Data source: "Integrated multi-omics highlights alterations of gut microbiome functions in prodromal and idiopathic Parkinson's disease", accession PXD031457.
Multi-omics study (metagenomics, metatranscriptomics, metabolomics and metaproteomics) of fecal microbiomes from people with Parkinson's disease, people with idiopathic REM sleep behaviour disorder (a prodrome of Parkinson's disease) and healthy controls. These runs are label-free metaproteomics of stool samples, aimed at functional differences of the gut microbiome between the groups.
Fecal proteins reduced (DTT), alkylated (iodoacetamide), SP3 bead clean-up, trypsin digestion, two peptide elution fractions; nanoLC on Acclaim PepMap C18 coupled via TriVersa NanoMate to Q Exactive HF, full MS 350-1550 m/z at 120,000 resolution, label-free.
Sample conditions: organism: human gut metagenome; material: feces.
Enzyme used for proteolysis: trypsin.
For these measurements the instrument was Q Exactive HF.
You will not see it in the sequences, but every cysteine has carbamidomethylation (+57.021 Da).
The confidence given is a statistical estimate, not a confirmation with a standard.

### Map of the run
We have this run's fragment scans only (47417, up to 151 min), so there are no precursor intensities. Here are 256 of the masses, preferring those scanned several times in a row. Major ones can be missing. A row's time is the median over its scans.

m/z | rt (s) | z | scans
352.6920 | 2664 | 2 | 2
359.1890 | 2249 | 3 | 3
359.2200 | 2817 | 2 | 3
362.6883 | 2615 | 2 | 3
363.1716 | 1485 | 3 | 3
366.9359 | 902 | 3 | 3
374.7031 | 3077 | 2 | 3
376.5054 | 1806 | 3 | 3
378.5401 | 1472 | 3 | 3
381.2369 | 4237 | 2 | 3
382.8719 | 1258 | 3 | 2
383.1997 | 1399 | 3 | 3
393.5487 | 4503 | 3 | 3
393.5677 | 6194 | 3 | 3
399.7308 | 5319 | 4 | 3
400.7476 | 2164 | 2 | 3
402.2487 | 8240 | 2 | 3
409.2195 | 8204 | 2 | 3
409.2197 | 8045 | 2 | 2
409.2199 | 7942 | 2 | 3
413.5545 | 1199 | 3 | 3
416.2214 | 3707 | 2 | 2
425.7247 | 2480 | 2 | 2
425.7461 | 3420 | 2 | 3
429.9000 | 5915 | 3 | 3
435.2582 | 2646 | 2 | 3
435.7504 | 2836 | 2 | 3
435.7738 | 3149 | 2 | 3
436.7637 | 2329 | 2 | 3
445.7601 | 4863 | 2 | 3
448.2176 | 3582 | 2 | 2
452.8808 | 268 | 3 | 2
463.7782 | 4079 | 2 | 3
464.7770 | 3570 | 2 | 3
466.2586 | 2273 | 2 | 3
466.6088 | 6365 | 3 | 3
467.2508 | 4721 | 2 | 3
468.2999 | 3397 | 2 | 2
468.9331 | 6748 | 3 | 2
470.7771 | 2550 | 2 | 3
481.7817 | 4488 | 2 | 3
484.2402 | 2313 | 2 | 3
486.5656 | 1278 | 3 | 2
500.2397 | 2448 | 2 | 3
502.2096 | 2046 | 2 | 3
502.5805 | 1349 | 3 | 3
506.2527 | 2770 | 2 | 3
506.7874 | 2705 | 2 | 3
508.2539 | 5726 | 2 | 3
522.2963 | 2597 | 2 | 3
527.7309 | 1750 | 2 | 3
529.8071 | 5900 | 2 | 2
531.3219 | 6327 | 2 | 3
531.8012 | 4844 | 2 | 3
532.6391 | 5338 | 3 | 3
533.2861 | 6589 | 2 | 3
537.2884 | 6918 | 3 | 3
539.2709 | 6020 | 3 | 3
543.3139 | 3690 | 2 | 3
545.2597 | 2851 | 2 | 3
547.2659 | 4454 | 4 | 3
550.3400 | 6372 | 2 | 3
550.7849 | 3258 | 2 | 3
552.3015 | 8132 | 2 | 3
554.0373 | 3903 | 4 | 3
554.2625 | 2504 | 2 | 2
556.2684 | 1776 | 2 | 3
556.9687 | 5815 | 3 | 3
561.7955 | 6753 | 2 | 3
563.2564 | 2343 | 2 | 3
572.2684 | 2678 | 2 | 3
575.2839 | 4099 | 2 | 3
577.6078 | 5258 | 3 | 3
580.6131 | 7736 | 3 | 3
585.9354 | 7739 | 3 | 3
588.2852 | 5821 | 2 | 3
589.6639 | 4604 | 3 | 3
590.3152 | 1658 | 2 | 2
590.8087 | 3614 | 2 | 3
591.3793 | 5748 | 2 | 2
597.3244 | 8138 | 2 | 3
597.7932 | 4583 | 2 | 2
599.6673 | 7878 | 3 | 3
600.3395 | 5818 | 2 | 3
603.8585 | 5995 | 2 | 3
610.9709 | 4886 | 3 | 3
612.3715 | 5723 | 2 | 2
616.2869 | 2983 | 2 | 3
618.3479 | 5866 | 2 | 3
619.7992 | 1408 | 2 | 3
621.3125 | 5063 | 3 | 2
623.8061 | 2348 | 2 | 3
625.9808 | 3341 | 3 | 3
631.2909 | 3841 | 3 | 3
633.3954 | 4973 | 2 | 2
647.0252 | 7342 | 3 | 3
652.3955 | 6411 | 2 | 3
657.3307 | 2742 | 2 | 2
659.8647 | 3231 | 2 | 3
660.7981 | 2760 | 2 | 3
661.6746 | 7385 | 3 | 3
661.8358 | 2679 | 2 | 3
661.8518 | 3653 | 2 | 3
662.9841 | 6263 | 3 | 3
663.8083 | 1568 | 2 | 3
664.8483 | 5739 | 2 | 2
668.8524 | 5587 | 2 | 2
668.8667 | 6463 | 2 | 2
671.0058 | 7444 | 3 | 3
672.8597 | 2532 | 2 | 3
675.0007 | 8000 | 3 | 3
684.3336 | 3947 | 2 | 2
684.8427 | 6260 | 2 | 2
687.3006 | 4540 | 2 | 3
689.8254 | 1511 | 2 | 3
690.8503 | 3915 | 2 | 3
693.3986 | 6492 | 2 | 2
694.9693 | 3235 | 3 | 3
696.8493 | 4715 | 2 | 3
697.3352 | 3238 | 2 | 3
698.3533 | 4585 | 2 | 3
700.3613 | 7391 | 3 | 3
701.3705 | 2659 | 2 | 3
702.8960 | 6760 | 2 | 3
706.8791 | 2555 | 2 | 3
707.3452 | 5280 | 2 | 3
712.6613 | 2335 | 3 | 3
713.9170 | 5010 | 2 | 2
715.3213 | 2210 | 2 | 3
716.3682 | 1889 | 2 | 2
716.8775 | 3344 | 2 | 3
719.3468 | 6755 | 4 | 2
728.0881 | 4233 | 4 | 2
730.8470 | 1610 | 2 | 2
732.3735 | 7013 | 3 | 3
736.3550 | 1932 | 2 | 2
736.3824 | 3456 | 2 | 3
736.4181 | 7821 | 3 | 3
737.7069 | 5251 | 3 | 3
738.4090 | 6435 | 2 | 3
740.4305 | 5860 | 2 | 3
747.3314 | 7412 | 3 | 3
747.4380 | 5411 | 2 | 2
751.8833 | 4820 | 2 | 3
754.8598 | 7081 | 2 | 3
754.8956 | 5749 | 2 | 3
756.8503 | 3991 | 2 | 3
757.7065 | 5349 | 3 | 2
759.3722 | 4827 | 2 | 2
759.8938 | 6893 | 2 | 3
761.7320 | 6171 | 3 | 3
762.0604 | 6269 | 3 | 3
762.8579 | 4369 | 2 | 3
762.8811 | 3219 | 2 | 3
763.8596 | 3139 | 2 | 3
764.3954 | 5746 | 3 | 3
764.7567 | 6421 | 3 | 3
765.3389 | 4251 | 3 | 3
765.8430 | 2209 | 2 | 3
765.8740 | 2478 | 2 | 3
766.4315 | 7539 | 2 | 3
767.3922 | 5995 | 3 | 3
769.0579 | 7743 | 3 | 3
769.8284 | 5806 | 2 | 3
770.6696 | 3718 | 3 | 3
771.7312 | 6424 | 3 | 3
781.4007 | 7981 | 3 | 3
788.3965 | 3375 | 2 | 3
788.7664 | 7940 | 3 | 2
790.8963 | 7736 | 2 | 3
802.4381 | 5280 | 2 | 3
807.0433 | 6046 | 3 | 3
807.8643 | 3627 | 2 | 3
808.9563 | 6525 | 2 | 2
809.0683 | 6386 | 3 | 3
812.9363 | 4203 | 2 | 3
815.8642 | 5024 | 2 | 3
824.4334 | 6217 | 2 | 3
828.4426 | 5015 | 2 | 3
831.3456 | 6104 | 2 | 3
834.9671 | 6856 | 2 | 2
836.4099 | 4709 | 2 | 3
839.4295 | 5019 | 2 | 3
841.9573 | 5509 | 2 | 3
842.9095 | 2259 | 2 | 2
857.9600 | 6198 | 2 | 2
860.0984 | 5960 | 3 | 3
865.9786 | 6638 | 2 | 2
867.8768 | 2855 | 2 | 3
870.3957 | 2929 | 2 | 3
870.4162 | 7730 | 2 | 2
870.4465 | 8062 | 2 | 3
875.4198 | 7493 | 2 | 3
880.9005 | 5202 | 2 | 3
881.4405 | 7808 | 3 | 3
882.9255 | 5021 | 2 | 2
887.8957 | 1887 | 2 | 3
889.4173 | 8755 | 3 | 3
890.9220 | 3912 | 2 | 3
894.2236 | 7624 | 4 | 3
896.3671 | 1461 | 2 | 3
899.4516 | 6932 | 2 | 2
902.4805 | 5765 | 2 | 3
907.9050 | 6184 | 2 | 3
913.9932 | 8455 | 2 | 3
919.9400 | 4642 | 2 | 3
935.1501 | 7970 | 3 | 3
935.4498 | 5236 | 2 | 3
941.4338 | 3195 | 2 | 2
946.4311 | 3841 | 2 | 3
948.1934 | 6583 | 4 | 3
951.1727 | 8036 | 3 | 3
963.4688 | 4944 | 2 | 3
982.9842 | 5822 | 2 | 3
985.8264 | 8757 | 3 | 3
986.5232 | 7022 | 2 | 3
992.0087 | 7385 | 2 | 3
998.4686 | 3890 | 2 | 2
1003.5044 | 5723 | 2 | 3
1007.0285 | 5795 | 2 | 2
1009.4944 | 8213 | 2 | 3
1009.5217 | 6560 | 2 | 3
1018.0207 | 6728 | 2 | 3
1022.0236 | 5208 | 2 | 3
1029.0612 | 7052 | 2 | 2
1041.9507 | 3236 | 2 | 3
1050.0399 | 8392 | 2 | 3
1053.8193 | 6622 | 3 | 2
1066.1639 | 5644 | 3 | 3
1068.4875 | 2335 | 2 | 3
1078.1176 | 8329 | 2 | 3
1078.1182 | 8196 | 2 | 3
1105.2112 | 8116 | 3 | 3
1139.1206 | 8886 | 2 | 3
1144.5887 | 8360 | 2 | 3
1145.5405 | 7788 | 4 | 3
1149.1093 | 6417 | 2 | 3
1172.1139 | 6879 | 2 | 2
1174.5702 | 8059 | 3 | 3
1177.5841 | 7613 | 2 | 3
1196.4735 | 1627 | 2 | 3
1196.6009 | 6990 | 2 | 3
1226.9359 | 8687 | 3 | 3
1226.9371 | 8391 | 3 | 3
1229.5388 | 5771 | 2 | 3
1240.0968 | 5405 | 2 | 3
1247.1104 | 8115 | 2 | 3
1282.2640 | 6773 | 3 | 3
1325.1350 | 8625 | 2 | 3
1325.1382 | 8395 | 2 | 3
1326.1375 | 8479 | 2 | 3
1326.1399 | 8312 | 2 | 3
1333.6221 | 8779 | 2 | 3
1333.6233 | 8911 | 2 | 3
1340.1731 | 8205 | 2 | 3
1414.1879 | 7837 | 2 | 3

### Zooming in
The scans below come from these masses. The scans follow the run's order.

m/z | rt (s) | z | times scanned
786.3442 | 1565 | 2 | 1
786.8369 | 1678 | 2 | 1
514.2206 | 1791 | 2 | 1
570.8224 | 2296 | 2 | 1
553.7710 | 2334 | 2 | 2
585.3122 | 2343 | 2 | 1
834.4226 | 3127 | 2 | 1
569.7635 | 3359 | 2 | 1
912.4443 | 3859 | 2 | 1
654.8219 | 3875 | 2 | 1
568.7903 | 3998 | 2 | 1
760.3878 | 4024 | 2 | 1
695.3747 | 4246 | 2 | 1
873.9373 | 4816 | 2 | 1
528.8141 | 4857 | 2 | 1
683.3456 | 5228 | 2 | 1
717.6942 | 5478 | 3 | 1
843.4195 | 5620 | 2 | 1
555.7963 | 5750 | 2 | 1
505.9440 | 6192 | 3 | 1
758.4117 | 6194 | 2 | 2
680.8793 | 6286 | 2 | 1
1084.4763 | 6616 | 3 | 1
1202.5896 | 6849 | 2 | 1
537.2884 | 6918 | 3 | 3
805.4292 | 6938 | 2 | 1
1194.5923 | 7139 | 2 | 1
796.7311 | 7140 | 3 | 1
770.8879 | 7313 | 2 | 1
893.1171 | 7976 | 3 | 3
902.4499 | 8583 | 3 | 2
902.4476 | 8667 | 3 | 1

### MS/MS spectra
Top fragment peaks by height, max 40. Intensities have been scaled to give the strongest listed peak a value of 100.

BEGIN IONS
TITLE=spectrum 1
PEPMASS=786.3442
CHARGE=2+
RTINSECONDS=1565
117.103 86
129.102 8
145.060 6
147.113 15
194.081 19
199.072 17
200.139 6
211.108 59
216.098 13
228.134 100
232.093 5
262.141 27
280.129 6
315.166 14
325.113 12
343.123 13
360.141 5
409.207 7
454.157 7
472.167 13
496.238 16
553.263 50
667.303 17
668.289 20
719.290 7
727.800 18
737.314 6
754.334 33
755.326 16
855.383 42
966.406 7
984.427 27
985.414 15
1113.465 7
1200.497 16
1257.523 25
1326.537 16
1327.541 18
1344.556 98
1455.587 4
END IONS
Assigned peaks: {"147.113": "y(1) +K", "262.141": "y(2) +D", "409.207": "y(3) +F", "496.238": "y(4) +S", "553.263": "y(5) +G", "667.303": "y(6) +N", "754.334": "y(7) +S", "855.383": "y(8) +T", "984.427": "y(9) +E", "1113.465": "y(10) +E", "1200.497": "y(11) +S", "1257.523": "y(12) +G", "1344.556": "y(13) +S", "228.134": "b(2) +VQ", "315.166": "b(3) +S", "129.102": "y(1)-H2O", "737.314": "y(7)-NH3", "966.406": "y(9)-H2O", "1326.537": "y(13)-H2O", "1327.541": "y(13)-NH3", "1455.587": "y(14)-NH3", "727.800": "y(14)-H2O++", "211.108": "b(2)-NH3", "200.139": "a(2)", "145.060": "int SG", "216.098": "int QS", "232.093": "int SGS", "360.141": "int EET"}
Sequence: VQSGSEETSNGSFDK
ID confidence: 99%

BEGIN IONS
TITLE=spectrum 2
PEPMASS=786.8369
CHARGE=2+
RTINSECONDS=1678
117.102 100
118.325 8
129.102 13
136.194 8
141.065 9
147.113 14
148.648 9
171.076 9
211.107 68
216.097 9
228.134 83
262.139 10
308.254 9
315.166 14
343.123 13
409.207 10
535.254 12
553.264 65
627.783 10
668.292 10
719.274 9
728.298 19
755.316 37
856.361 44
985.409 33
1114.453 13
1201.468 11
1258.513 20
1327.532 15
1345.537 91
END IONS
Against scan 1, this peptide measures about 0.99 Da heavier. Recurring here: that scan's b(2), b(3), y(1), y(2), y(3) and y(5). Moved by the same mass: scan 1's y(6) to 668.292, y(7) to 755.316, y(8) to 856.361, y(9) to 985.409, y(10) to 1114.453.
Assigned peaks: {"147.113": "y(1) +K", "262.139": "y(2) +D", "409.207": "y(3) +F", "553.264": "y(5) +GS", "668.292": "y(6) +N[Deamidated]", "755.316": "y(7) +S", "856.361": "y(8) +T", "985.409": "y(9) +E", "1114.453": "y(10) +E", "1201.468": "y(11) +S", "1258.513": "y(12) +G", "1345.537": "y(13) +S", "228.134": "b(2) +VQ", "315.166": "b(3) +S", "129.102": "y(1)-H2O", "535.254": "y(5)-H2O", "1327.532": "y(13)-H2O", "728.298": "y(14)-H2O++", "211.107": "b(2)-NH3", "216.097": "int QS"}
Sequence: VQSGSEETSN[Deamidated]GSFDK
ID confidence: 99%

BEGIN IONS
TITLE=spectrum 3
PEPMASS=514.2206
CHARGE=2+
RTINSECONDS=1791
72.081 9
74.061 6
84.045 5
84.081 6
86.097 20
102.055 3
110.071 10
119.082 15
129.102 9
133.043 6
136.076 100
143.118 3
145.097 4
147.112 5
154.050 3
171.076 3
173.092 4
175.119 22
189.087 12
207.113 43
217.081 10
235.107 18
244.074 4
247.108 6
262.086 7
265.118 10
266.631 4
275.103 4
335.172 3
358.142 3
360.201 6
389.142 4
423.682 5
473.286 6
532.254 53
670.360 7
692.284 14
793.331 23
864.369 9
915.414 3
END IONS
Assigned peaks: {"175.119": "y(1) +R", "532.254": "y(4) +PME", "266.631": "y(4)++", "692.284": "y(5) +C", "793.331": "y(6) +T", "864.369": "y(7) +A", "235.107": "b(2) +YA", "423.682": "y(7)-H2O++", "207.113": "a(2)", "145.097": "int AT-CO", "173.092": "int AT", "244.074": "int TC-H2O", "262.086": "int TC", "358.142": "int PME", "74.061": "T immonium", "84.045": "E-H2O immonium", "102.055": "E immonium", "133.043": "C(cam) immonium", "136.076": "Y immonium"}
Sequence: YATCPMER
ID confidence: 99%

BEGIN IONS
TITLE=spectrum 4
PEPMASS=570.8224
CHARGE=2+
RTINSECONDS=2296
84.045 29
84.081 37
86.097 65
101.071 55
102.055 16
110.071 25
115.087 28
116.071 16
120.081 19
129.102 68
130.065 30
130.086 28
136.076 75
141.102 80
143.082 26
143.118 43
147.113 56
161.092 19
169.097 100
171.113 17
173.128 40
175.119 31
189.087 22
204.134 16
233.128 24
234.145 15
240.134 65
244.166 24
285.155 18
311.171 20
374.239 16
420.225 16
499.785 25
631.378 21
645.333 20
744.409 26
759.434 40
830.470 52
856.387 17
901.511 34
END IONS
Assigned peaks: {"147.113": "y(1) +K", "244.166": "y(2) +P", "171.113": "b(2) +GI", "129.102": "y(1)-H2O", "130.086": "y(1)-NH3", "143.118": "a(2)", "84.045": "E-H2O immonium", "84.081": "K-NH3 immonium", "86.097": "L/I immonium", "101.071": "Q immonium", "102.055": "E immonium"}
Sequence: GIQDVEVRPK
ID confidence: 90%

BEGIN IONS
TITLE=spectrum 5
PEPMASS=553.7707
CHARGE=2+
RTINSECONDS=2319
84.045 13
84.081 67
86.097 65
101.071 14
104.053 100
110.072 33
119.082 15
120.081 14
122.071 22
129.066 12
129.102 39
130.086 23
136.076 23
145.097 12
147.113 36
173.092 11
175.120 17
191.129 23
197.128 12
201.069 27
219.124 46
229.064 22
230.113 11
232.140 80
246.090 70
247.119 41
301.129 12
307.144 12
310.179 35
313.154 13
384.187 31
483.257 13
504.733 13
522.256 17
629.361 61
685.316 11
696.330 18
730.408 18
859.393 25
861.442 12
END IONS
Assigned peaks: {"147.113": "y(1) +K", "629.361": "y(6)", "730.408": "y(7) +T", "861.442": "y(8) +M", "246.090": "b(2) +MN", "129.102": "y(1)-H2O", "130.086": "y(1)-NH3", "229.064": "b(2)-NH3", "384.187": "int PSQA", "483.257": "int PSQAV", "84.045": "Q-NH3 immonium", "84.081": "K-NH3 immonium", "101.071": "Q immonium", "104.053": "M immonium"}
Sequence: MNMTPSQAVK
ID confidence: 90%

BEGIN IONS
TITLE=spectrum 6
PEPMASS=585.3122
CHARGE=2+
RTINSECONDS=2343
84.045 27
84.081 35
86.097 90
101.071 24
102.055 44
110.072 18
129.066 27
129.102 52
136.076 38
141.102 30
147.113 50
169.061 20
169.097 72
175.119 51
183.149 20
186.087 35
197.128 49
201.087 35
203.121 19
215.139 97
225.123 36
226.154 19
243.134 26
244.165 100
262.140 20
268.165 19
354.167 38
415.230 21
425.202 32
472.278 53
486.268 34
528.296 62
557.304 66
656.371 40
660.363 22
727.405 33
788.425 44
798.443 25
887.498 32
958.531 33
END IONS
Assigned peaks: {"147.113": "y(1) +K", "244.165": "y(2) +P", "415.230": "y(4) +GN", "486.268": "y(5) +A", "557.304": "y(6) +A", "656.371": "y(7) +V", "727.405": "y(8) +A", "798.443": "y(9) +A", "243.134": "b(2) +EL", "129.102": "y(1)-H2O", "226.154": "y(2)-H2O", "225.123": "b(2)-H2O", "354.167": "b(3)-H2O", "425.202": "b(4)-H2O", "102.055": "a(1)", "215.139": "a(2)", "101.071": "int AG-CO", "129.066": "int AG", "201.087": "int EA", "84.045": "E-H2O immonium", "84.081": "K-NH3 immonium", "86.097": "L/I immonium"}
Sequence: ELEAAVAAGNPK
ID confidence: 99%

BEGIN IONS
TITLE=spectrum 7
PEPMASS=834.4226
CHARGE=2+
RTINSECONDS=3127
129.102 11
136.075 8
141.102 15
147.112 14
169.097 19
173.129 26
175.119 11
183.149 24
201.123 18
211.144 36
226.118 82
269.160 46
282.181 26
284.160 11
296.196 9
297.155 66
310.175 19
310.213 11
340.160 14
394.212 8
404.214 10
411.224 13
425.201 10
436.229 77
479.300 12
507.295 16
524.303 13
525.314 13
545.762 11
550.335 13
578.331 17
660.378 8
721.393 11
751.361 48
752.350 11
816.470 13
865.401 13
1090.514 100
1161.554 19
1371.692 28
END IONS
Assigned peaks: {"147.112": "y(1) +K", "404.214": "y(4) +GAE", "751.361": "y(7) +PSY", "865.401": "y(8) +N", "1090.514": "y(11) +PGA", "545.762": "y(11)++", "1161.554": "y(12) +A", "1371.692": "y(14) +PL", "169.097": "b(2) +PA", "226.118": "b(3) +G", "297.155": "b(4) +A", "394.212": "b(5) +P", "507.295": "b(6) +L", "578.331": "b(7) +A", "129.102": "y(1)-H2O", "141.102": "a(2)", "269.160": "a(4)", "479.300": "a(6)", "550.335": "a(7)", "183.149": "int PL-CO", "211.144": "int PL", "282.181": "int APL", "340.160": "int PGAN", "136.075": "Y immonium"}
Sequence: PAGAPLAPGANPSYGAEK
ID confidence: 99%

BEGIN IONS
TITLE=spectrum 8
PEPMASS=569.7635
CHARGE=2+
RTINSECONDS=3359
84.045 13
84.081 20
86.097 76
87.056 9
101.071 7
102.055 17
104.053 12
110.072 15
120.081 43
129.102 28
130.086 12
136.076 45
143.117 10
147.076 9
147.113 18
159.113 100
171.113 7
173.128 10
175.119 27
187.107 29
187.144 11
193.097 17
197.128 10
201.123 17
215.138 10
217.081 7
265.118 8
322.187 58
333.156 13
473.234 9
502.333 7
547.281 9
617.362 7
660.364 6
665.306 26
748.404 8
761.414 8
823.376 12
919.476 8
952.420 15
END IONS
Assigned peaks: {"175.119": "y(1) +R", "322.187": "y(2) +F", "665.306": "y(5) +PMD", "333.156": "y(5)++", "823.376": "y(7) +GT", "952.420": "y(8) +E", "187.107": "b(2) +SV", "159.113": "a(2)", "84.045": "E-H2O immonium", "102.055": "E immonium", "104.053": "M immonium", "120.081": "F immonium"}
Sequence: SVEGTPMDFR
ID confidence: 99%

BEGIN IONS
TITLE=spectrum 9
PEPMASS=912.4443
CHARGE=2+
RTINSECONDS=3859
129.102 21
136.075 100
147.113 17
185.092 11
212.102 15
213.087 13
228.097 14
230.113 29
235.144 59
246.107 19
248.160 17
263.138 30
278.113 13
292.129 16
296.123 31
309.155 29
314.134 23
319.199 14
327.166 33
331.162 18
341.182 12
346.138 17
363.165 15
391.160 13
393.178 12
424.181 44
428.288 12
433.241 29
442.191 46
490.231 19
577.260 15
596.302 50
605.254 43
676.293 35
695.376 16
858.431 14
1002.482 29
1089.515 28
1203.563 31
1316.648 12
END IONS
Assigned peaks: {"147.113": "y(1) +K", "248.160": "y(2) +T", "319.199": "y(3) +A", "433.241": "y(4) +N", "596.302": "y(5) +Y", "695.376": "y(6) +V", "858.431": "y(7) +Y", "1002.482": "y(9) +GS", "1089.515": "y(10) +S", "1203.563": "y(11) +N", "1316.648": "y(12) +L", "263.138": "b(2) +VY", "129.102": "y(1)-H2O", "490.231": "b(5)-H2O", "235.144": "a(2)", "228.097": "int SGT-H2O", "246.107": "int SGT", "278.113": "int YN", "346.138": "int NSGS", "136.075": "Y immonium"}
Sequence: VYSGTLNSGSYVYNATK
ID confidence: 99%

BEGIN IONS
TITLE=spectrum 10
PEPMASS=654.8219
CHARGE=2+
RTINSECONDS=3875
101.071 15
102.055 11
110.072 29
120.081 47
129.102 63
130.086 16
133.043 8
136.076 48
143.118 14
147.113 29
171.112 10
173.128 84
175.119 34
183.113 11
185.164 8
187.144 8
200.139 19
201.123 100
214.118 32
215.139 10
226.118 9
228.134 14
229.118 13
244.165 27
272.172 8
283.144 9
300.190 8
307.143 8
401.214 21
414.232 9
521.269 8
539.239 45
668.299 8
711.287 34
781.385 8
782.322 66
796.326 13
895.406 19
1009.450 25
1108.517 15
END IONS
Assigned peaks: {"175.119": "y(1) +R", "539.239": "y(4) +GCF", "711.287": "y(6) +GD", "782.322": "y(7) +A", "895.406": "y(8) +I", "1009.450": "y(9) +N", "1108.517": "y(10) +V", "201.123": "b(2) +TV", "300.190": "b(3) +V", "414.232": "b(4) +N", "183.113": "b(2)-H2O", "173.128": "a(2)", "200.139": "int NI-CO", "214.118": "int VN", "228.134": "int NI", "120.081": "F immonium", "133.043": "C(cam) immonium"}
Sequence: TVVNIAGDGCFR
ID confidence: 99%

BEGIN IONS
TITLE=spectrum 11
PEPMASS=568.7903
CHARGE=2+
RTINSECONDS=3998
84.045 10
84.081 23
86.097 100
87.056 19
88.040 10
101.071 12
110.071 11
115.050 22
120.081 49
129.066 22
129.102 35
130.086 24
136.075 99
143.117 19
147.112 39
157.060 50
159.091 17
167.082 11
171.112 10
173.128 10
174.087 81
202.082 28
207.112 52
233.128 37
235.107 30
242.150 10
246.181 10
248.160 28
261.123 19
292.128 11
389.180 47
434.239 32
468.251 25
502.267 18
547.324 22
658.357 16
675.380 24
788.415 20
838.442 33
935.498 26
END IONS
Assigned peaks: {"147.112": "y(1) +K", "248.160": "y(2) +T", "434.239": "y(3) +W", "547.324": "y(4) +L", "675.380": "y(5) +Q", "838.442": "y(6) +Y", "935.498": "y(7) +P", "468.251": "y(7)++", "202.082": "b(2) +NS", "129.102": "y(1)-H2O", "130.086": "y(1)-NH3", "658.357": "y(5)-NH3", "87.056": "a(1)", "174.087": "a(2)", "233.128": "int PY-CO", "242.150": "int QL", "261.123": "int PY", "292.128": "int YQ", "389.180": "int PYQ", "502.267": "int PYQL", "84.045": "Q-NH3 immonium", "84.081": "K-NH3 immonium", "86.097": "L/I immonium", "101.071": "Q immonium", "136.075": "Y immonium", "159.091": "W immonium"}
Sequence: NSPYQLWTK
ID confidence: 99%

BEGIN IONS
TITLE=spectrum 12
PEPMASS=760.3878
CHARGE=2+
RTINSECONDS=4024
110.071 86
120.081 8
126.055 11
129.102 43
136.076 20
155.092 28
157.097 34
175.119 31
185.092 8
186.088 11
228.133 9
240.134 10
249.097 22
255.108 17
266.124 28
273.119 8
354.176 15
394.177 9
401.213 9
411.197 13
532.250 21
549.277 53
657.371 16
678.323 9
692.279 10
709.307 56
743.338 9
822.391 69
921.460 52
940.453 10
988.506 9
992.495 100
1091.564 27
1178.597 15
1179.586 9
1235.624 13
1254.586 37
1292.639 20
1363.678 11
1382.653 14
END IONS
Assigned peaks: {"175.119": "y(1) +R", "549.277": "y(4) +PYN", "709.307": "y(5) +C", "822.391": "y(6) +L", "921.460": "y(7) +V", "992.495": "y(8) +A", "1091.564": "y(9) +V", "1178.597": "y(10) +S", "1235.624": "y(11) +G", "1292.639": "y(12) +G", "1363.678": "y(13) +A", "157.097": "b(2) +GV", "228.133": "b(3) +A", "532.250": "y(4)-NH3", "692.279": "y(5)-NH3", "411.197": "b(6)-H2O", "129.102": "a(2)", "186.088": "int AGG", "273.119": "int AGGS", "136.076": "Y immonium"}
Sequence: GVAGGSVAVLCPYNR
ID confidence: 99%

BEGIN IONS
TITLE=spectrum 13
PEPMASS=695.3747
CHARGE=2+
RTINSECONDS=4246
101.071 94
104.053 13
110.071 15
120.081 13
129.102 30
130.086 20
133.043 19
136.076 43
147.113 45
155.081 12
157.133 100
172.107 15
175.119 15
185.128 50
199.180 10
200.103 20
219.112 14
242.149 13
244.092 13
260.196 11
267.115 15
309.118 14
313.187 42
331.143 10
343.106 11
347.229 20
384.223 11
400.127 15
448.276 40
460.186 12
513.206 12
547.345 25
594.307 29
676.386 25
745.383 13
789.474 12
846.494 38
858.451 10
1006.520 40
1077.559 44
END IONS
Assigned peaks: {"147.113": "y(1) +K", "260.196": "y(2) +I", "347.229": "y(3) +S", "448.276": "y(4) +T", "547.345": "y(5) +V", "676.386": "y(6) +E", "789.474": "y(7) +L", "846.494": "y(8) +G", "1006.520": "y(9) +C", "1077.559": "y(10) +A", "185.128": "b(2) +AL", "313.187": "b(3) +Q", "384.223": "b(4) +A", "129.102": "y(1)-H2O", "130.086": "y(1)-NH3", "594.307": "y(11)-H2O++", "157.133": "a(2)", "172.107": "int QA-CO", "200.103": "int QA", "242.149": "int LQ", "331.143": "int CGL", "460.186": "int CGLE", "101.071": "Q immonium", "133.043": "C(cam) immonium"}
Sequence: ALQACGLEVTSIK
ID confidence: 99%

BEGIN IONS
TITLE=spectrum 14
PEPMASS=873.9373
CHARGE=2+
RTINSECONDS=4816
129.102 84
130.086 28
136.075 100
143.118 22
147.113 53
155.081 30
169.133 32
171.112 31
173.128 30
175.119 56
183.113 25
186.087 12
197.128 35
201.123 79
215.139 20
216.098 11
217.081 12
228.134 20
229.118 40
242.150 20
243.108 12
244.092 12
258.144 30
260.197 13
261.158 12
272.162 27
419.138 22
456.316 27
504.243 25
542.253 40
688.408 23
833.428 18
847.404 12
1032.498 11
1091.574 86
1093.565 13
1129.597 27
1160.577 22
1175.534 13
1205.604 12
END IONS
Assigned peaks: {"147.113": "y(1) +K", "1091.574": "y(10)", "1205.604": "y(11) +N", "229.118": "b(2) +DL", "542.253": "b(5) +QNA", "129.102": "y(1)-H2O", "130.086": "y(1)-NH3", "201.123": "a(2)"}
Sequence: DLQNANPSSFQDALVK
ID confidence: 90%

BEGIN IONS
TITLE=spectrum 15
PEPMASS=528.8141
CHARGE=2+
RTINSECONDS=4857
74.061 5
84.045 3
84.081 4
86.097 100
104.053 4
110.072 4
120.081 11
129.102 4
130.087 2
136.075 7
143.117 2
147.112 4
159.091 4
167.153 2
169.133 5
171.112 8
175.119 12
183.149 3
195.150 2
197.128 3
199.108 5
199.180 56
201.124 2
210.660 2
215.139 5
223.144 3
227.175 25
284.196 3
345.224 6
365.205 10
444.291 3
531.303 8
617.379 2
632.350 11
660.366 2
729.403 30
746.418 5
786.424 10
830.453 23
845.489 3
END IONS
Assigned peaks: {"175.119": "y(1) +R", "345.224": "y(3) +GI", "531.303": "y(4) +W", "632.350": "y(5) +T", "729.403": "y(6) +P", "365.205": "y(6)++", "830.453": "y(7) +T", "227.175": "b(2) +LI", "199.180": "a(2)", "143.117": "int GI-CO", "171.112": "int GI", "197.128": "int IT-H2O", "199.108": "int TP", "215.139": "int IT", "74.061": "T immonium", "86.097": "L/I immonium", "159.091": "W immonium"}
Sequence: LITPTWGIR
ID confidence: 99%

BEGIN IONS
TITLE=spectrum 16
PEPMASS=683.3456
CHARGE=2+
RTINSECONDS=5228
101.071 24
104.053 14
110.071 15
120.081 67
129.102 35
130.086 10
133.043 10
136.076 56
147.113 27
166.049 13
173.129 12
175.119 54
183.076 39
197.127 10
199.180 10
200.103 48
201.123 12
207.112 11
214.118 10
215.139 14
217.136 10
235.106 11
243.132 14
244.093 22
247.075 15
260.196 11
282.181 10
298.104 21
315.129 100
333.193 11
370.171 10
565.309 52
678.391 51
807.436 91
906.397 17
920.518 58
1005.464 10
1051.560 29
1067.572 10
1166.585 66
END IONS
Assigned peaks: {"175.119": "y(1) +R", "565.309": "y(5)", "678.391": "y(6) +L", "807.436": "y(7) +E", "920.518": "y(8) +I", "1051.560": "y(9) +M", "1166.585": "y(10) +D", "200.103": "b(2) +AQ", "315.129": "b(3) +D", "183.076": "b(2)-NH3", "298.104": "b(3)-NH3", "215.139": "int IE-CO", "243.132": "int IE", "244.093": "int QD", "247.075": "int DM", "101.071": "Q immonium", "104.053": "M immonium", "136.076": "Y immonium"}
Sequence: AQDMIELGGYIR
ID confidence: 99%

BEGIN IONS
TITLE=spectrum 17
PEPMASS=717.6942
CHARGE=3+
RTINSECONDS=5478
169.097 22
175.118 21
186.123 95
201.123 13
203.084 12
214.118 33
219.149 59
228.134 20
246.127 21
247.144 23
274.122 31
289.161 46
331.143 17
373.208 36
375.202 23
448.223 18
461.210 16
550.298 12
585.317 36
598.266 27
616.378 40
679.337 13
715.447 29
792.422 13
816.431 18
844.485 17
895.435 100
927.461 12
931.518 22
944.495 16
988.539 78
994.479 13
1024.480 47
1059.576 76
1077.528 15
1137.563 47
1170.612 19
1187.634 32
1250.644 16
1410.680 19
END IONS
Assigned peaks: {"175.118": "y(1) +R", "289.161": "y(2) +N", "461.210": "y(4) +GD", "598.266": "y(5) +H", "895.435": "y(8) +PTV", "448.223": "y(8)++", "1024.480": "y(9) +E", "1137.563": "y(10) +I", "1250.644": "y(11) +I", "1410.680": "y(12) +C", "214.118": "b(2) +NV", "186.123": "a(2)", "201.123": "int TV", "228.134": "int GGI", "246.127": "int LC-CO", "274.122": "int LC", "331.143": "int GLC"}
Sequence: NVGGIEGLCIIEPTVHGDNR as its M+1 isotope
ID confidence: 99%

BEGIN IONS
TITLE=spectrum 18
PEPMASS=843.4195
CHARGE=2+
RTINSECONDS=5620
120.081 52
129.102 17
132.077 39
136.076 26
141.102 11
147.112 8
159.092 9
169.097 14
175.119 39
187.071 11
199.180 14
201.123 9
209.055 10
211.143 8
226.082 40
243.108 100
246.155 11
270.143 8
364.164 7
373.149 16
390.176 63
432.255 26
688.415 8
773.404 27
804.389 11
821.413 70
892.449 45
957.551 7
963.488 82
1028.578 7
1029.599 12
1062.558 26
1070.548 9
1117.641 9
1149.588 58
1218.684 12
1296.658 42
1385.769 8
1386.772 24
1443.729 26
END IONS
Assigned peaks: {"175.119": "y(1) +R", "432.255": "y(4) +SGL", "821.413": "y(7) +PYE", "892.449": "y(8) +A", "963.488": "y(9) +A", "1062.558": "y(10) +V", "1149.588": "y(11) +S", "1296.658": "y(12) +F", "1443.729": "y(13) +F", "243.108": "b(2) +NQ", "390.176": "b(3) +F", "804.389": "y(7)-NH3", "226.082": "b(2)-NH3", "373.149": "b(3)-NH3", "141.102": "int AP-CO", "169.097": "int AP", "120.081": "F immonium", "136.076": "Y immonium"}
Sequence: NQFFSVAAPYESGLR
ID confidence: 99%

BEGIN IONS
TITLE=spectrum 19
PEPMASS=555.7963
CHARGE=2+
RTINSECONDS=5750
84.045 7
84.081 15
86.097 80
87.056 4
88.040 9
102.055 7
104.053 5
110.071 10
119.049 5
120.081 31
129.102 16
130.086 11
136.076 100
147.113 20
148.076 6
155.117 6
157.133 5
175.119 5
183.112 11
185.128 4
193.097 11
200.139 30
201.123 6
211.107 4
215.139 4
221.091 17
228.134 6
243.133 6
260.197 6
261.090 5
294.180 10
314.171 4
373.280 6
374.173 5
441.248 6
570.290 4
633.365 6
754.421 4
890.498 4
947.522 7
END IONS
Assigned peaks: {"147.113": "y(1) +K", "260.197": "y(2) +L", "373.280": "y(3) +L", "633.365": "y(5) +ME", "890.498": "y(8) +SGL", "947.522": "y(9) +G", "221.091": "b(2) +YG", "129.102": "y(1)-H2O", "130.086": "y(1)-NH3", "193.097": "a(2)", "215.139": "int EL-CO", "243.133": "int EL", "261.090": "int ME", "374.173": "int LME", "84.045": "E-H2O immonium", "84.081": "K-NH3 immonium", "86.097": "L/I immonium", "102.055": "E immonium", "104.053": "M immonium", "136.076": "Y immonium"}
Sequence: YGSGLMELLK
ID confidence: 99%

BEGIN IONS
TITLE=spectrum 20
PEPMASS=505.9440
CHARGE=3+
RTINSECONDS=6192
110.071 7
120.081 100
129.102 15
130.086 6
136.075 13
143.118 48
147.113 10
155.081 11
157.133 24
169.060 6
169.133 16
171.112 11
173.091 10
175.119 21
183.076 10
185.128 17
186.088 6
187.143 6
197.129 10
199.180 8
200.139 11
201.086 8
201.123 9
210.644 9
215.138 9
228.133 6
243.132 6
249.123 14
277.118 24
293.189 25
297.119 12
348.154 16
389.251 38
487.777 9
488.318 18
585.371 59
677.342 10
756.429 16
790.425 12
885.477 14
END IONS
Assigned peaks: {"175.119": "y(1) +R", "389.251": "y(3) +TI", "488.318": "y(4) +V", "585.371": "y(5) +P", "293.189": "y(5)++", "756.429": "y(7) +GN", "885.477": "y(8) +E", "171.112": "b(2) +GL", "143.118": "a(2)", "157.133": "int AL-CO", "169.133": "int PV-CO", "173.091": "int EA-CO", "183.076": "int EA-H2O", "185.128": "int AL", "187.143": "int TI-CO", "197.129": "int PV", "201.086": "int EA", "201.123": "int VT", "215.138": "int TI", "243.132": "int LE", "249.123": "int FE-CO", "277.118": "int FE", "348.154": "int FEA", "120.081": "F immonium"}
Sequence: GLFEALEGNPVTIR
ID confidence: 99%

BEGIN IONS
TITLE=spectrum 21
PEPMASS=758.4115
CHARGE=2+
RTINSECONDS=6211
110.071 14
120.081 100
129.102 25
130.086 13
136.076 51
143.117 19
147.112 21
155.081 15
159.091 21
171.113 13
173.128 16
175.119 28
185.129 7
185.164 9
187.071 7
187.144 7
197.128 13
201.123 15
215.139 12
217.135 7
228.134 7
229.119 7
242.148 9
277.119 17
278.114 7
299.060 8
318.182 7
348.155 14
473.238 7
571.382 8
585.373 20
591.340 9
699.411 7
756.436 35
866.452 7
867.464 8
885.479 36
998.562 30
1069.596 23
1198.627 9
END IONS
The same neutral mass as scan 20, in a different charge state and at about the same time. Recurring here: that scan's b(2), y(1), y(5), y(7) and y(8).
Assigned peaks: {"175.119": "y(1) +R", "585.373": "y(5)", "699.411": "y(6) +N", "756.436": "y(7) +G", "885.479": "y(8) +E", "998.562": "y(9) +L", "1069.596": "y(10) +A", "171.113": "b(2) +GL", "318.182": "b(3) +F", "867.464": "y(8)-H2O", "143.117": "a(2)", "173.128": "int VT-CO", "185.129": "int AL", "187.071": "int EG", "187.144": "int TI-CO", "197.128": "int PV", "201.123": "int VT", "215.139": "int TI", "277.119": "int FE", "348.155": "int FEA", "120.081": "F immonium"}
Sequence: GLFEALEGNPVTIR
ID confidence: 99%

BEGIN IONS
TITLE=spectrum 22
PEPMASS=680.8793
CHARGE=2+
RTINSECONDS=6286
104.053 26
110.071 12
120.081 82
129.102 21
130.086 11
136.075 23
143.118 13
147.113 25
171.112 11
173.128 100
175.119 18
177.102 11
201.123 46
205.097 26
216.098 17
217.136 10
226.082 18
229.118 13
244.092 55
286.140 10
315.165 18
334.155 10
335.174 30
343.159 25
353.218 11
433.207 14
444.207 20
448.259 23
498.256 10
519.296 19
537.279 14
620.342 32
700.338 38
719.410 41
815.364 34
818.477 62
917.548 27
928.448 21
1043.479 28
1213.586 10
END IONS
Assigned peaks: {"147.113": "y(1) +K", "335.174": "y(3) +GM", "448.259": "y(4) +L", "519.296": "y(5) +A", "620.342": "y(6) +T", "719.410": "y(7) +V", "818.477": "y(8) +V", "917.548": "y(9) +V", "201.123": "b(2) +SL", "315.165": "b(3) +N", "444.207": "b(4) +E", "129.102": "y(1)-H2O", "130.086": "y(1)-NH3", "173.128": "a(2)", "143.118": "int LG-CO", "171.112": "int LG", "216.098": "int NE-CO", "226.082": "int NE-H2O", "229.118": "int EV", "244.092": "int NE", "343.159": "int NEV", "104.053": "M immonium"}
Sequence: SLNEVVVTALGMK
ID confidence: 99%

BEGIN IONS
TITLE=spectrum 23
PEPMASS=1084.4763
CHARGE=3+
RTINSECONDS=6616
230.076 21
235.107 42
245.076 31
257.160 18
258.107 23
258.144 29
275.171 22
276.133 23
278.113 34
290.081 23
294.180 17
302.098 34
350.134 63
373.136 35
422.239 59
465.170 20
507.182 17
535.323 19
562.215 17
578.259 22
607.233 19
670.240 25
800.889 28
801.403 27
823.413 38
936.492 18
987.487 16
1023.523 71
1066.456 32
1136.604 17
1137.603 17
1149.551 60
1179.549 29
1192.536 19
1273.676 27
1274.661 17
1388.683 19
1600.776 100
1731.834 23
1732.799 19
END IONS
Assigned peaks: {"275.171": "y(2) +QK", "422.239": "y(3) +F", "535.323": "y(4) +I", "823.413": "y(7) +CGA", "936.492": "y(8) +L", "1023.523": "y(9) +S", "1136.604": "y(10) +I", "1273.676": "y(11) +H", "1388.683": "y(12) +D", "1600.776": "y(14) +PD", "800.889": "y(14)++", "1731.834": "y(15) +M", "235.107": "b(2) +YA", "350.134": "b(3) +D", "607.233": "b(6) +EGA", "257.160": "y(2)-H2O", "258.144": "y(2)-NH3", "1192.536": "y(20)-NH3++", "230.076": "int DN", "245.076": "int DE", "258.107": "int EGA", "276.133": "int FQ", "278.113": "int NY", "302.098": "int DEG", "373.136": "int ADEG", "465.170": "int PDDH", "507.182": "int DNYN", "578.259": "int PDDHI", "1137.603": "y(10) 13C"}
Sequence: YADEGAMIDNYNYMPDDHISLCGAIFQK
ID confidence: 99%

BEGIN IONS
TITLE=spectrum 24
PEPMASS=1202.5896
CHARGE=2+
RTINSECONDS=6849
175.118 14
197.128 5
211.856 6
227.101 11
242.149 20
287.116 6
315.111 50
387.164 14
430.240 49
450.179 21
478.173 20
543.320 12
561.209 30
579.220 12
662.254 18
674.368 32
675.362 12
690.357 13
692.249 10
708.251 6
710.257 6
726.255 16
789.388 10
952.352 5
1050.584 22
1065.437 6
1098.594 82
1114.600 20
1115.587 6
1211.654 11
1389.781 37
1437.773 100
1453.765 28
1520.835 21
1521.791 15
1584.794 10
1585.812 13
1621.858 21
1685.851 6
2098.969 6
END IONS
Assigned peaks: {"175.118": "y(1) +R", "430.240": "y(4) +PGT", "543.320": "y(5) +L", "674.368": "y(6) +M", "789.388": "y(7) +D", "1098.594": "y(10) +PVI", "1437.773": "y(13) +PEI", "1584.794": "y(14) +M[Oxidation]", "1685.851": "y(15) +T", "242.149": "b(2) +LQ", "1621.858": "y(15)-CH4SO", "197.128": "int PV", "227.101": "int PE", "315.111": "int PGC", "478.173": "int PGCY", "579.220": "int PGCYT", "726.255": "int PGCYTM[Oxidation]"}
Sequence: LQPGCYTM[Oxidation]PEIPVIDMLPGTR
ID confidence: 99%

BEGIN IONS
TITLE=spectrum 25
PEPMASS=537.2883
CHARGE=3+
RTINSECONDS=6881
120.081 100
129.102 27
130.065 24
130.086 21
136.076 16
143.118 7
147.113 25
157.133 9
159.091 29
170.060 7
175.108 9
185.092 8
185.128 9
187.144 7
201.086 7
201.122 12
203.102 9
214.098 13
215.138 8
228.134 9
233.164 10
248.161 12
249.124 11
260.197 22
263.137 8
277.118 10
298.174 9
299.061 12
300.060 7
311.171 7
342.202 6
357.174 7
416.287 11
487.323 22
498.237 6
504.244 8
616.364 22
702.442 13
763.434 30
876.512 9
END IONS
Assigned peaks: {"147.113": "y(1) +K", "260.197": "y(2) +I", "416.287": "y(4) +GV", "487.323": "y(5) +A", "616.364": "y(6) +E", "763.434": "y(7) +F", "876.512": "y(8) +L", "203.102": "b(2) +TT", "129.102": "y(1)-H2O", "130.086": "y(1)-NH3", "185.092": "b(2)-H2O", "298.174": "b(3)-H2O", "175.108": "a(2)", "157.133": "int LA-CO", "185.128": "int LA", "187.144": "int TL-CO", "201.086": "int AE", "215.138": "int TL", "228.134": "int AGV", "249.124": "int FE-CO", "277.118": "int FE", "357.174": "int EAGV", "120.081": "F immonium"}
Sequence: TTLAESMLFEAGVIK
ID confidence: 99%

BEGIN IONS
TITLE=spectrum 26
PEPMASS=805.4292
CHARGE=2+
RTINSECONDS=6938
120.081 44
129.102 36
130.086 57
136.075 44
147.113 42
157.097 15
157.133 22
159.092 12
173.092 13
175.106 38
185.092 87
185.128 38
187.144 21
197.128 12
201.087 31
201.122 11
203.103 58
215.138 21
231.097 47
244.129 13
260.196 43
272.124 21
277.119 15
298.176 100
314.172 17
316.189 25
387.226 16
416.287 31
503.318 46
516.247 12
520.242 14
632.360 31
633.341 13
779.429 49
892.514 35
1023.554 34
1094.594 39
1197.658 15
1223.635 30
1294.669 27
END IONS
Same neutral mass as scan 25, at another charge. Recurring here: that scan's b(2), y(1), y(2) and y(4).
Assigned peaks: {"147.113": "y(1) +K", "260.196": "y(2) +I", "416.287": "y(4) +GV", "1094.594": "y(10)", "1223.635": "y(11) +E", "1294.669": "y(12) +A", "203.103": "b(2) +TT", "316.189": "b(3) +L", "387.226": "b(4) +A", "129.102": "y(1)-H2O", "130.086": "y(1)-NH3", "185.092": "b(2)-H2O", "298.176": "b(3)-H2O", "175.106": "a(2)", "157.097": "int GV", "157.133": "int LA-CO", "173.092": "int AE-CO", "185.128": "int LA", "187.144": "int TL-CO", "197.128": "int TL-H2O", "201.087": "int AE", "215.138": "int TL", "277.119": "int FE", "314.172": "int LAE", "120.081": "F immonium"}
Sequence: TTLAESMLFEAGVIK
ID confidence: 99%

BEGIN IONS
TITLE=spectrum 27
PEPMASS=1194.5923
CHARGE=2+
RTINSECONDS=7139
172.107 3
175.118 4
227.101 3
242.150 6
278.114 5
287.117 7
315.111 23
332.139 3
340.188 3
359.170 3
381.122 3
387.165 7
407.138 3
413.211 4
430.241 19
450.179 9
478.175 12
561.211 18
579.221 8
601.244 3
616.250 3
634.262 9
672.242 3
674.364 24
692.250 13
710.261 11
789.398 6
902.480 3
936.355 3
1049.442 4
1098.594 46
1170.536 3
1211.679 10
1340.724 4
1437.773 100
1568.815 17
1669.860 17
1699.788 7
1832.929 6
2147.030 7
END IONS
Relative to scan 24, this peptide measures about 15.99 Da lighter. Recurring here: scan 24's b(2), y(1), y(4), y(6), y(7), y(10) and y(13). Shifted by that mass: scan 24's y(14) to 1568.815, y(15) to 1669.860.
Assigned peaks: {"175.118": "y(1) +R", "430.241": "y(4) +PGT", "674.364": "y(6) +ML", "789.398": "y(7) +D", "902.480": "y(8) +I", "1098.594": "y(10) +PV", "1211.679": "y(11) +I", "1340.724": "y(12) +E", "1437.773": "y(13) +P", "1568.815": "y(14) +M", "1669.860": "y(15) +T", "1832.929": "y(16) +Y", "2147.030": "y(19) +PGC", "242.150": "b(2) +LQ", "413.211": "y(4)-NH3", "227.101": "int PE", "315.111": "int PGC", "340.188": "int PEI", "381.122": "int GCY", "478.175": "int PGCY", "579.221": "int PGCYT", "710.261": "int PGCYTM"}
Sequence: LQPGCYTMPEIPVIDMLPGTR
ID confidence: 99%

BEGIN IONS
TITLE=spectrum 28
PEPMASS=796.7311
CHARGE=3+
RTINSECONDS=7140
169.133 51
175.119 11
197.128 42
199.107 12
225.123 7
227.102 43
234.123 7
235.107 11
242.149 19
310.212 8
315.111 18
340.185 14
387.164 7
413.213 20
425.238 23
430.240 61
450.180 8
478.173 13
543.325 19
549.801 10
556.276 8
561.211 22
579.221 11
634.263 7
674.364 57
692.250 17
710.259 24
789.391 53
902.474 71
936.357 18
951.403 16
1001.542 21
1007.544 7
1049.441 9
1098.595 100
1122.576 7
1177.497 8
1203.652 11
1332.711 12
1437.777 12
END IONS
The same neutral mass as scan 27, at another charge and at about the same time. Shared peaks include that scan's b(2), y(1), y(4), y(6), y(7), y(8), y(10) and y(13).
Assigned peaks: {"175.119": "y(1) +R", "430.240": "y(4) +PGT", "543.325": "y(5) +L", "674.364": "y(6) +M", "789.391": "y(7) +D", "902.474": "y(8) +I", "1001.542": "y(9) +V", "1098.595": "y(10) +P", "549.801": "y(10)++", "1437.777": "y(13) +PEI", "242.149": "b(2) +LQ", "951.403": "b(8)", "1177.497": "b(10) +PE", "413.213": "y(4)-NH3", "225.123": "b(2)-NH3", "169.133": "int PV-CO", "197.128": "int PV", "199.107": "int PE-CO", "227.102": "int PE", "310.212": "int IPV", "315.111": "int PGC", "340.185": "int PEI", "425.238": "int PVID", "478.173": "int PGCY", "556.276": "int PVIDM", "579.221": "int PGCYT", "710.259": "int PGCYTM"}
Sequence: LQPGCYTMPEIPVIDMLPGTR
ID confidence: 99%

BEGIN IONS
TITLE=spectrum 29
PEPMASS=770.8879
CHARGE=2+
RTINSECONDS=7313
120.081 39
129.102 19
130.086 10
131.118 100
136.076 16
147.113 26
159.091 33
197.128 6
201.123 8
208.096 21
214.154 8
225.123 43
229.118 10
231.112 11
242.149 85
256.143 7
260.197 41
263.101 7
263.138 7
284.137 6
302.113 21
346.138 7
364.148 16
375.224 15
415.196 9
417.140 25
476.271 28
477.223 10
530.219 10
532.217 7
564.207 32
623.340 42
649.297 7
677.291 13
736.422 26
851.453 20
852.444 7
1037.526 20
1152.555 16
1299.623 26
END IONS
Assigned peaks: {"147.113": "y(1) +K", "260.197": "y(2) +L", "375.224": "y(3) +D", "476.271": "y(4) +T", "623.340": "y(5) +F", "736.422": "y(6) +I", "851.453": "y(7) +D", "1037.526": "y(8) +W", "1152.555": "y(9) +D", "1299.623": "y(10) +F", "242.149": "b(2) +LQ", "129.102": "y(1)-H2O", "130.086": "y(1)-NH3", "225.123": "b(2)-NH3", "214.154": "a(2)", "201.123": "int DI-CO", "229.118": "int DI", "263.101": "int FD", "302.113": "int DW", "346.138": "int FTD-H2O", "364.148": "int FTD", "415.196": "int WDI", "417.140": "int DWD", "564.207": "int FDWD", "120.081": "F immonium", "159.091": "W immonium"}
Sequence: LQFDWDIFTDLK
ID confidence: 99%

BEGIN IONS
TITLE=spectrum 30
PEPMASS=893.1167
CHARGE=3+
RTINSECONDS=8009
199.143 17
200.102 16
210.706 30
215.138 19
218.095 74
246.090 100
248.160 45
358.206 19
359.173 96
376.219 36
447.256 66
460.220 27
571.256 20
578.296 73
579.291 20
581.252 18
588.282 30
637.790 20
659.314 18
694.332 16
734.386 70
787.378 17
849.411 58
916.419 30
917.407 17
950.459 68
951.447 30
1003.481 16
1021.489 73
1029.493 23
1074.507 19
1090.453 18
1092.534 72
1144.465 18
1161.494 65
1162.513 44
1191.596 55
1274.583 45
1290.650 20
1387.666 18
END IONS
Assigned peaks: {"248.160": "y(2) +TK", "376.219": "y(3) +Q", "447.256": "y(4) +A", "578.296": "y(5) +M", "734.386": "y(7) +GV", "849.411": "y(8) +D", "950.459": "y(9) +T", "1021.489": "y(10) +A", "1092.534": "y(11) +A", "1191.596": "y(12) +V", "1290.650": "y(13) +V", "246.090": "b(2) +NM", "359.173": "b(3) +I", "460.220": "b(4) +T", "588.282": "b(6) +GA", "659.314": "b(7) +A", "787.378": "b(8) +Q", "1090.453": "b(11) +MDG", "1161.494": "b(12) +A", "1274.583": "b(13) +I", "1387.666": "b(14) +L", "358.206": "y(3)-H2O", "1003.481": "y(10)-H2O", "1074.507": "y(11)-H2O", "571.256": "b(6)-NH3", "1144.465": "b(12)-NH3", "218.095": "a(2)", "199.143": "int VV", "200.102": "int AQ", "215.138": "int IT"}
Sequence: NMITGAAQMDGAILVVAATDGVMAQTK
ID confidence: 99%

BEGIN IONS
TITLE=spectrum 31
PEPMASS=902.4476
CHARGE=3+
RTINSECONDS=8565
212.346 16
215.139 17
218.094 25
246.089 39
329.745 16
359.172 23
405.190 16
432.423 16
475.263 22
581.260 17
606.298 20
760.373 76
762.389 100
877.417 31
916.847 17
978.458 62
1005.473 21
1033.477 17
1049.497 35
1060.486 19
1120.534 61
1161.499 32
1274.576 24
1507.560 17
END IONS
Assigned peaks: {"475.263": "y(4)", "606.298": "y(5) +M", "762.389": "y(7) +GV", "877.417": "y(8) +D", "978.458": "y(9) +T", "1049.497": "y(10) +A", "1120.534": "y(11) +A", "246.089": "b(2) +NM", "359.172": "b(3) +I", "1161.499": "b(12)", "1274.576": "b(13) +I", "218.094": "a(2)", "215.139": "int IT"}
Sequence: NMITGAAQMDGAILVVAATDGVMAQTR
ID confidence: 55%
Also possible: NMITGAAQMDGAILVVAATDGVMAQT[Formyl]K, 35%; other, 10%
Another sequence also explains some of the peaks.

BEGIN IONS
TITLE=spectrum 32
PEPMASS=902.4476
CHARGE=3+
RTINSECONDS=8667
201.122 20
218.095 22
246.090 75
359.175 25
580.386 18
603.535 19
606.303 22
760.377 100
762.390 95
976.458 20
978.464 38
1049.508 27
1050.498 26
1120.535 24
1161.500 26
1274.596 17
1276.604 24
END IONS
Assigned peaks: {"606.303": "y(5)", "762.390": "y(7) +GV", "978.464": "y(9) +TD", "1049.508": "y(10) +A", "1120.535": "y(11) +A", "246.090": "b(2) +NM", "359.175": "b(3) +I", "1161.500": "b(12)", "1274.596": "b(13) +I", "218.095": "a(2)"}
Sequence: NMITGAAQMDGAILVVAATDGVMAQT[Formyl]K
ID confidence: 35%
Also possible: other, 65%

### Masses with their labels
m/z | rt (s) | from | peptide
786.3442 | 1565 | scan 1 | VQSGSEETSNGSFDK
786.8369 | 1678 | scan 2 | VQSGSEETSN[Deamidated]GSFDK
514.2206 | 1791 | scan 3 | YATCPMER
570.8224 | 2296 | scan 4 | GIQDVEVRPK
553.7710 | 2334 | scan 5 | MNMTPSQAVK
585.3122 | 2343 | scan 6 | ELEAAVAAGNPK
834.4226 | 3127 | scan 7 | PAGAPLAPGANPSYGAEK
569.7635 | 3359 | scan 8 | SVEGTPMDFR
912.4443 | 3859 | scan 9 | VYSGTLNSGSYVYNATK
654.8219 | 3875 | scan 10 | TVVNIAGDGCFR
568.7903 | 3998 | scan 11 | NSPYQLWTK
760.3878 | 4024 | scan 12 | GVAGGSVAVLCPYNR
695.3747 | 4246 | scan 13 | ALQACGLEVTSIK
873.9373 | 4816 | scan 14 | DLQNANPSSFQDALVK
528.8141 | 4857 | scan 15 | LITPTWGIR
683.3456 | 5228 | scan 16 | AQDMIELGGYIR
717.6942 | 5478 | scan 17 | NVGGIEGLCIIEPTVHGDNR as its M+1 isotope
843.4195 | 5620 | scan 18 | NQFFSVAAPYESGLR
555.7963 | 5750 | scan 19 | YGSGLMELLK
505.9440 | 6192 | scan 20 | GLFEALEGNPVTIR
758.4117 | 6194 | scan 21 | GLFEALEGNPVTIR
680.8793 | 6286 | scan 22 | SLNEVVVTALGMK
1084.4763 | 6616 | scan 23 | YADEGAMIDNYNYMPDDHISLCGAIFQK
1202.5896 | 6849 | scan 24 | LQPGCYTM[Oxidation]PEIPVIDMLPGTR
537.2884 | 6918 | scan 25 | TTLAESMLFEAGVIK
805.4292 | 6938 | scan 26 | TTLAESMLFEAGVIK
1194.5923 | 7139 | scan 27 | LQPGCYTMPEIPVIDMLPGTR
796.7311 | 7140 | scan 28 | LQPGCYTMPEIPVIDMLPGTR
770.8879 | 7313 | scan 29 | LQFDWDIFTDLK
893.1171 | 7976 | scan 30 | NMITGAAQMDGAILVVAATDGVMAQTK
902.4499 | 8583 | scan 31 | NMITGAAQMDGAILVVAATDGVMAQTR (uncertain)
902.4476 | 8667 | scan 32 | NMITGAAQMDGAILVVAATDGVMAQT[Formyl]K (only a guess)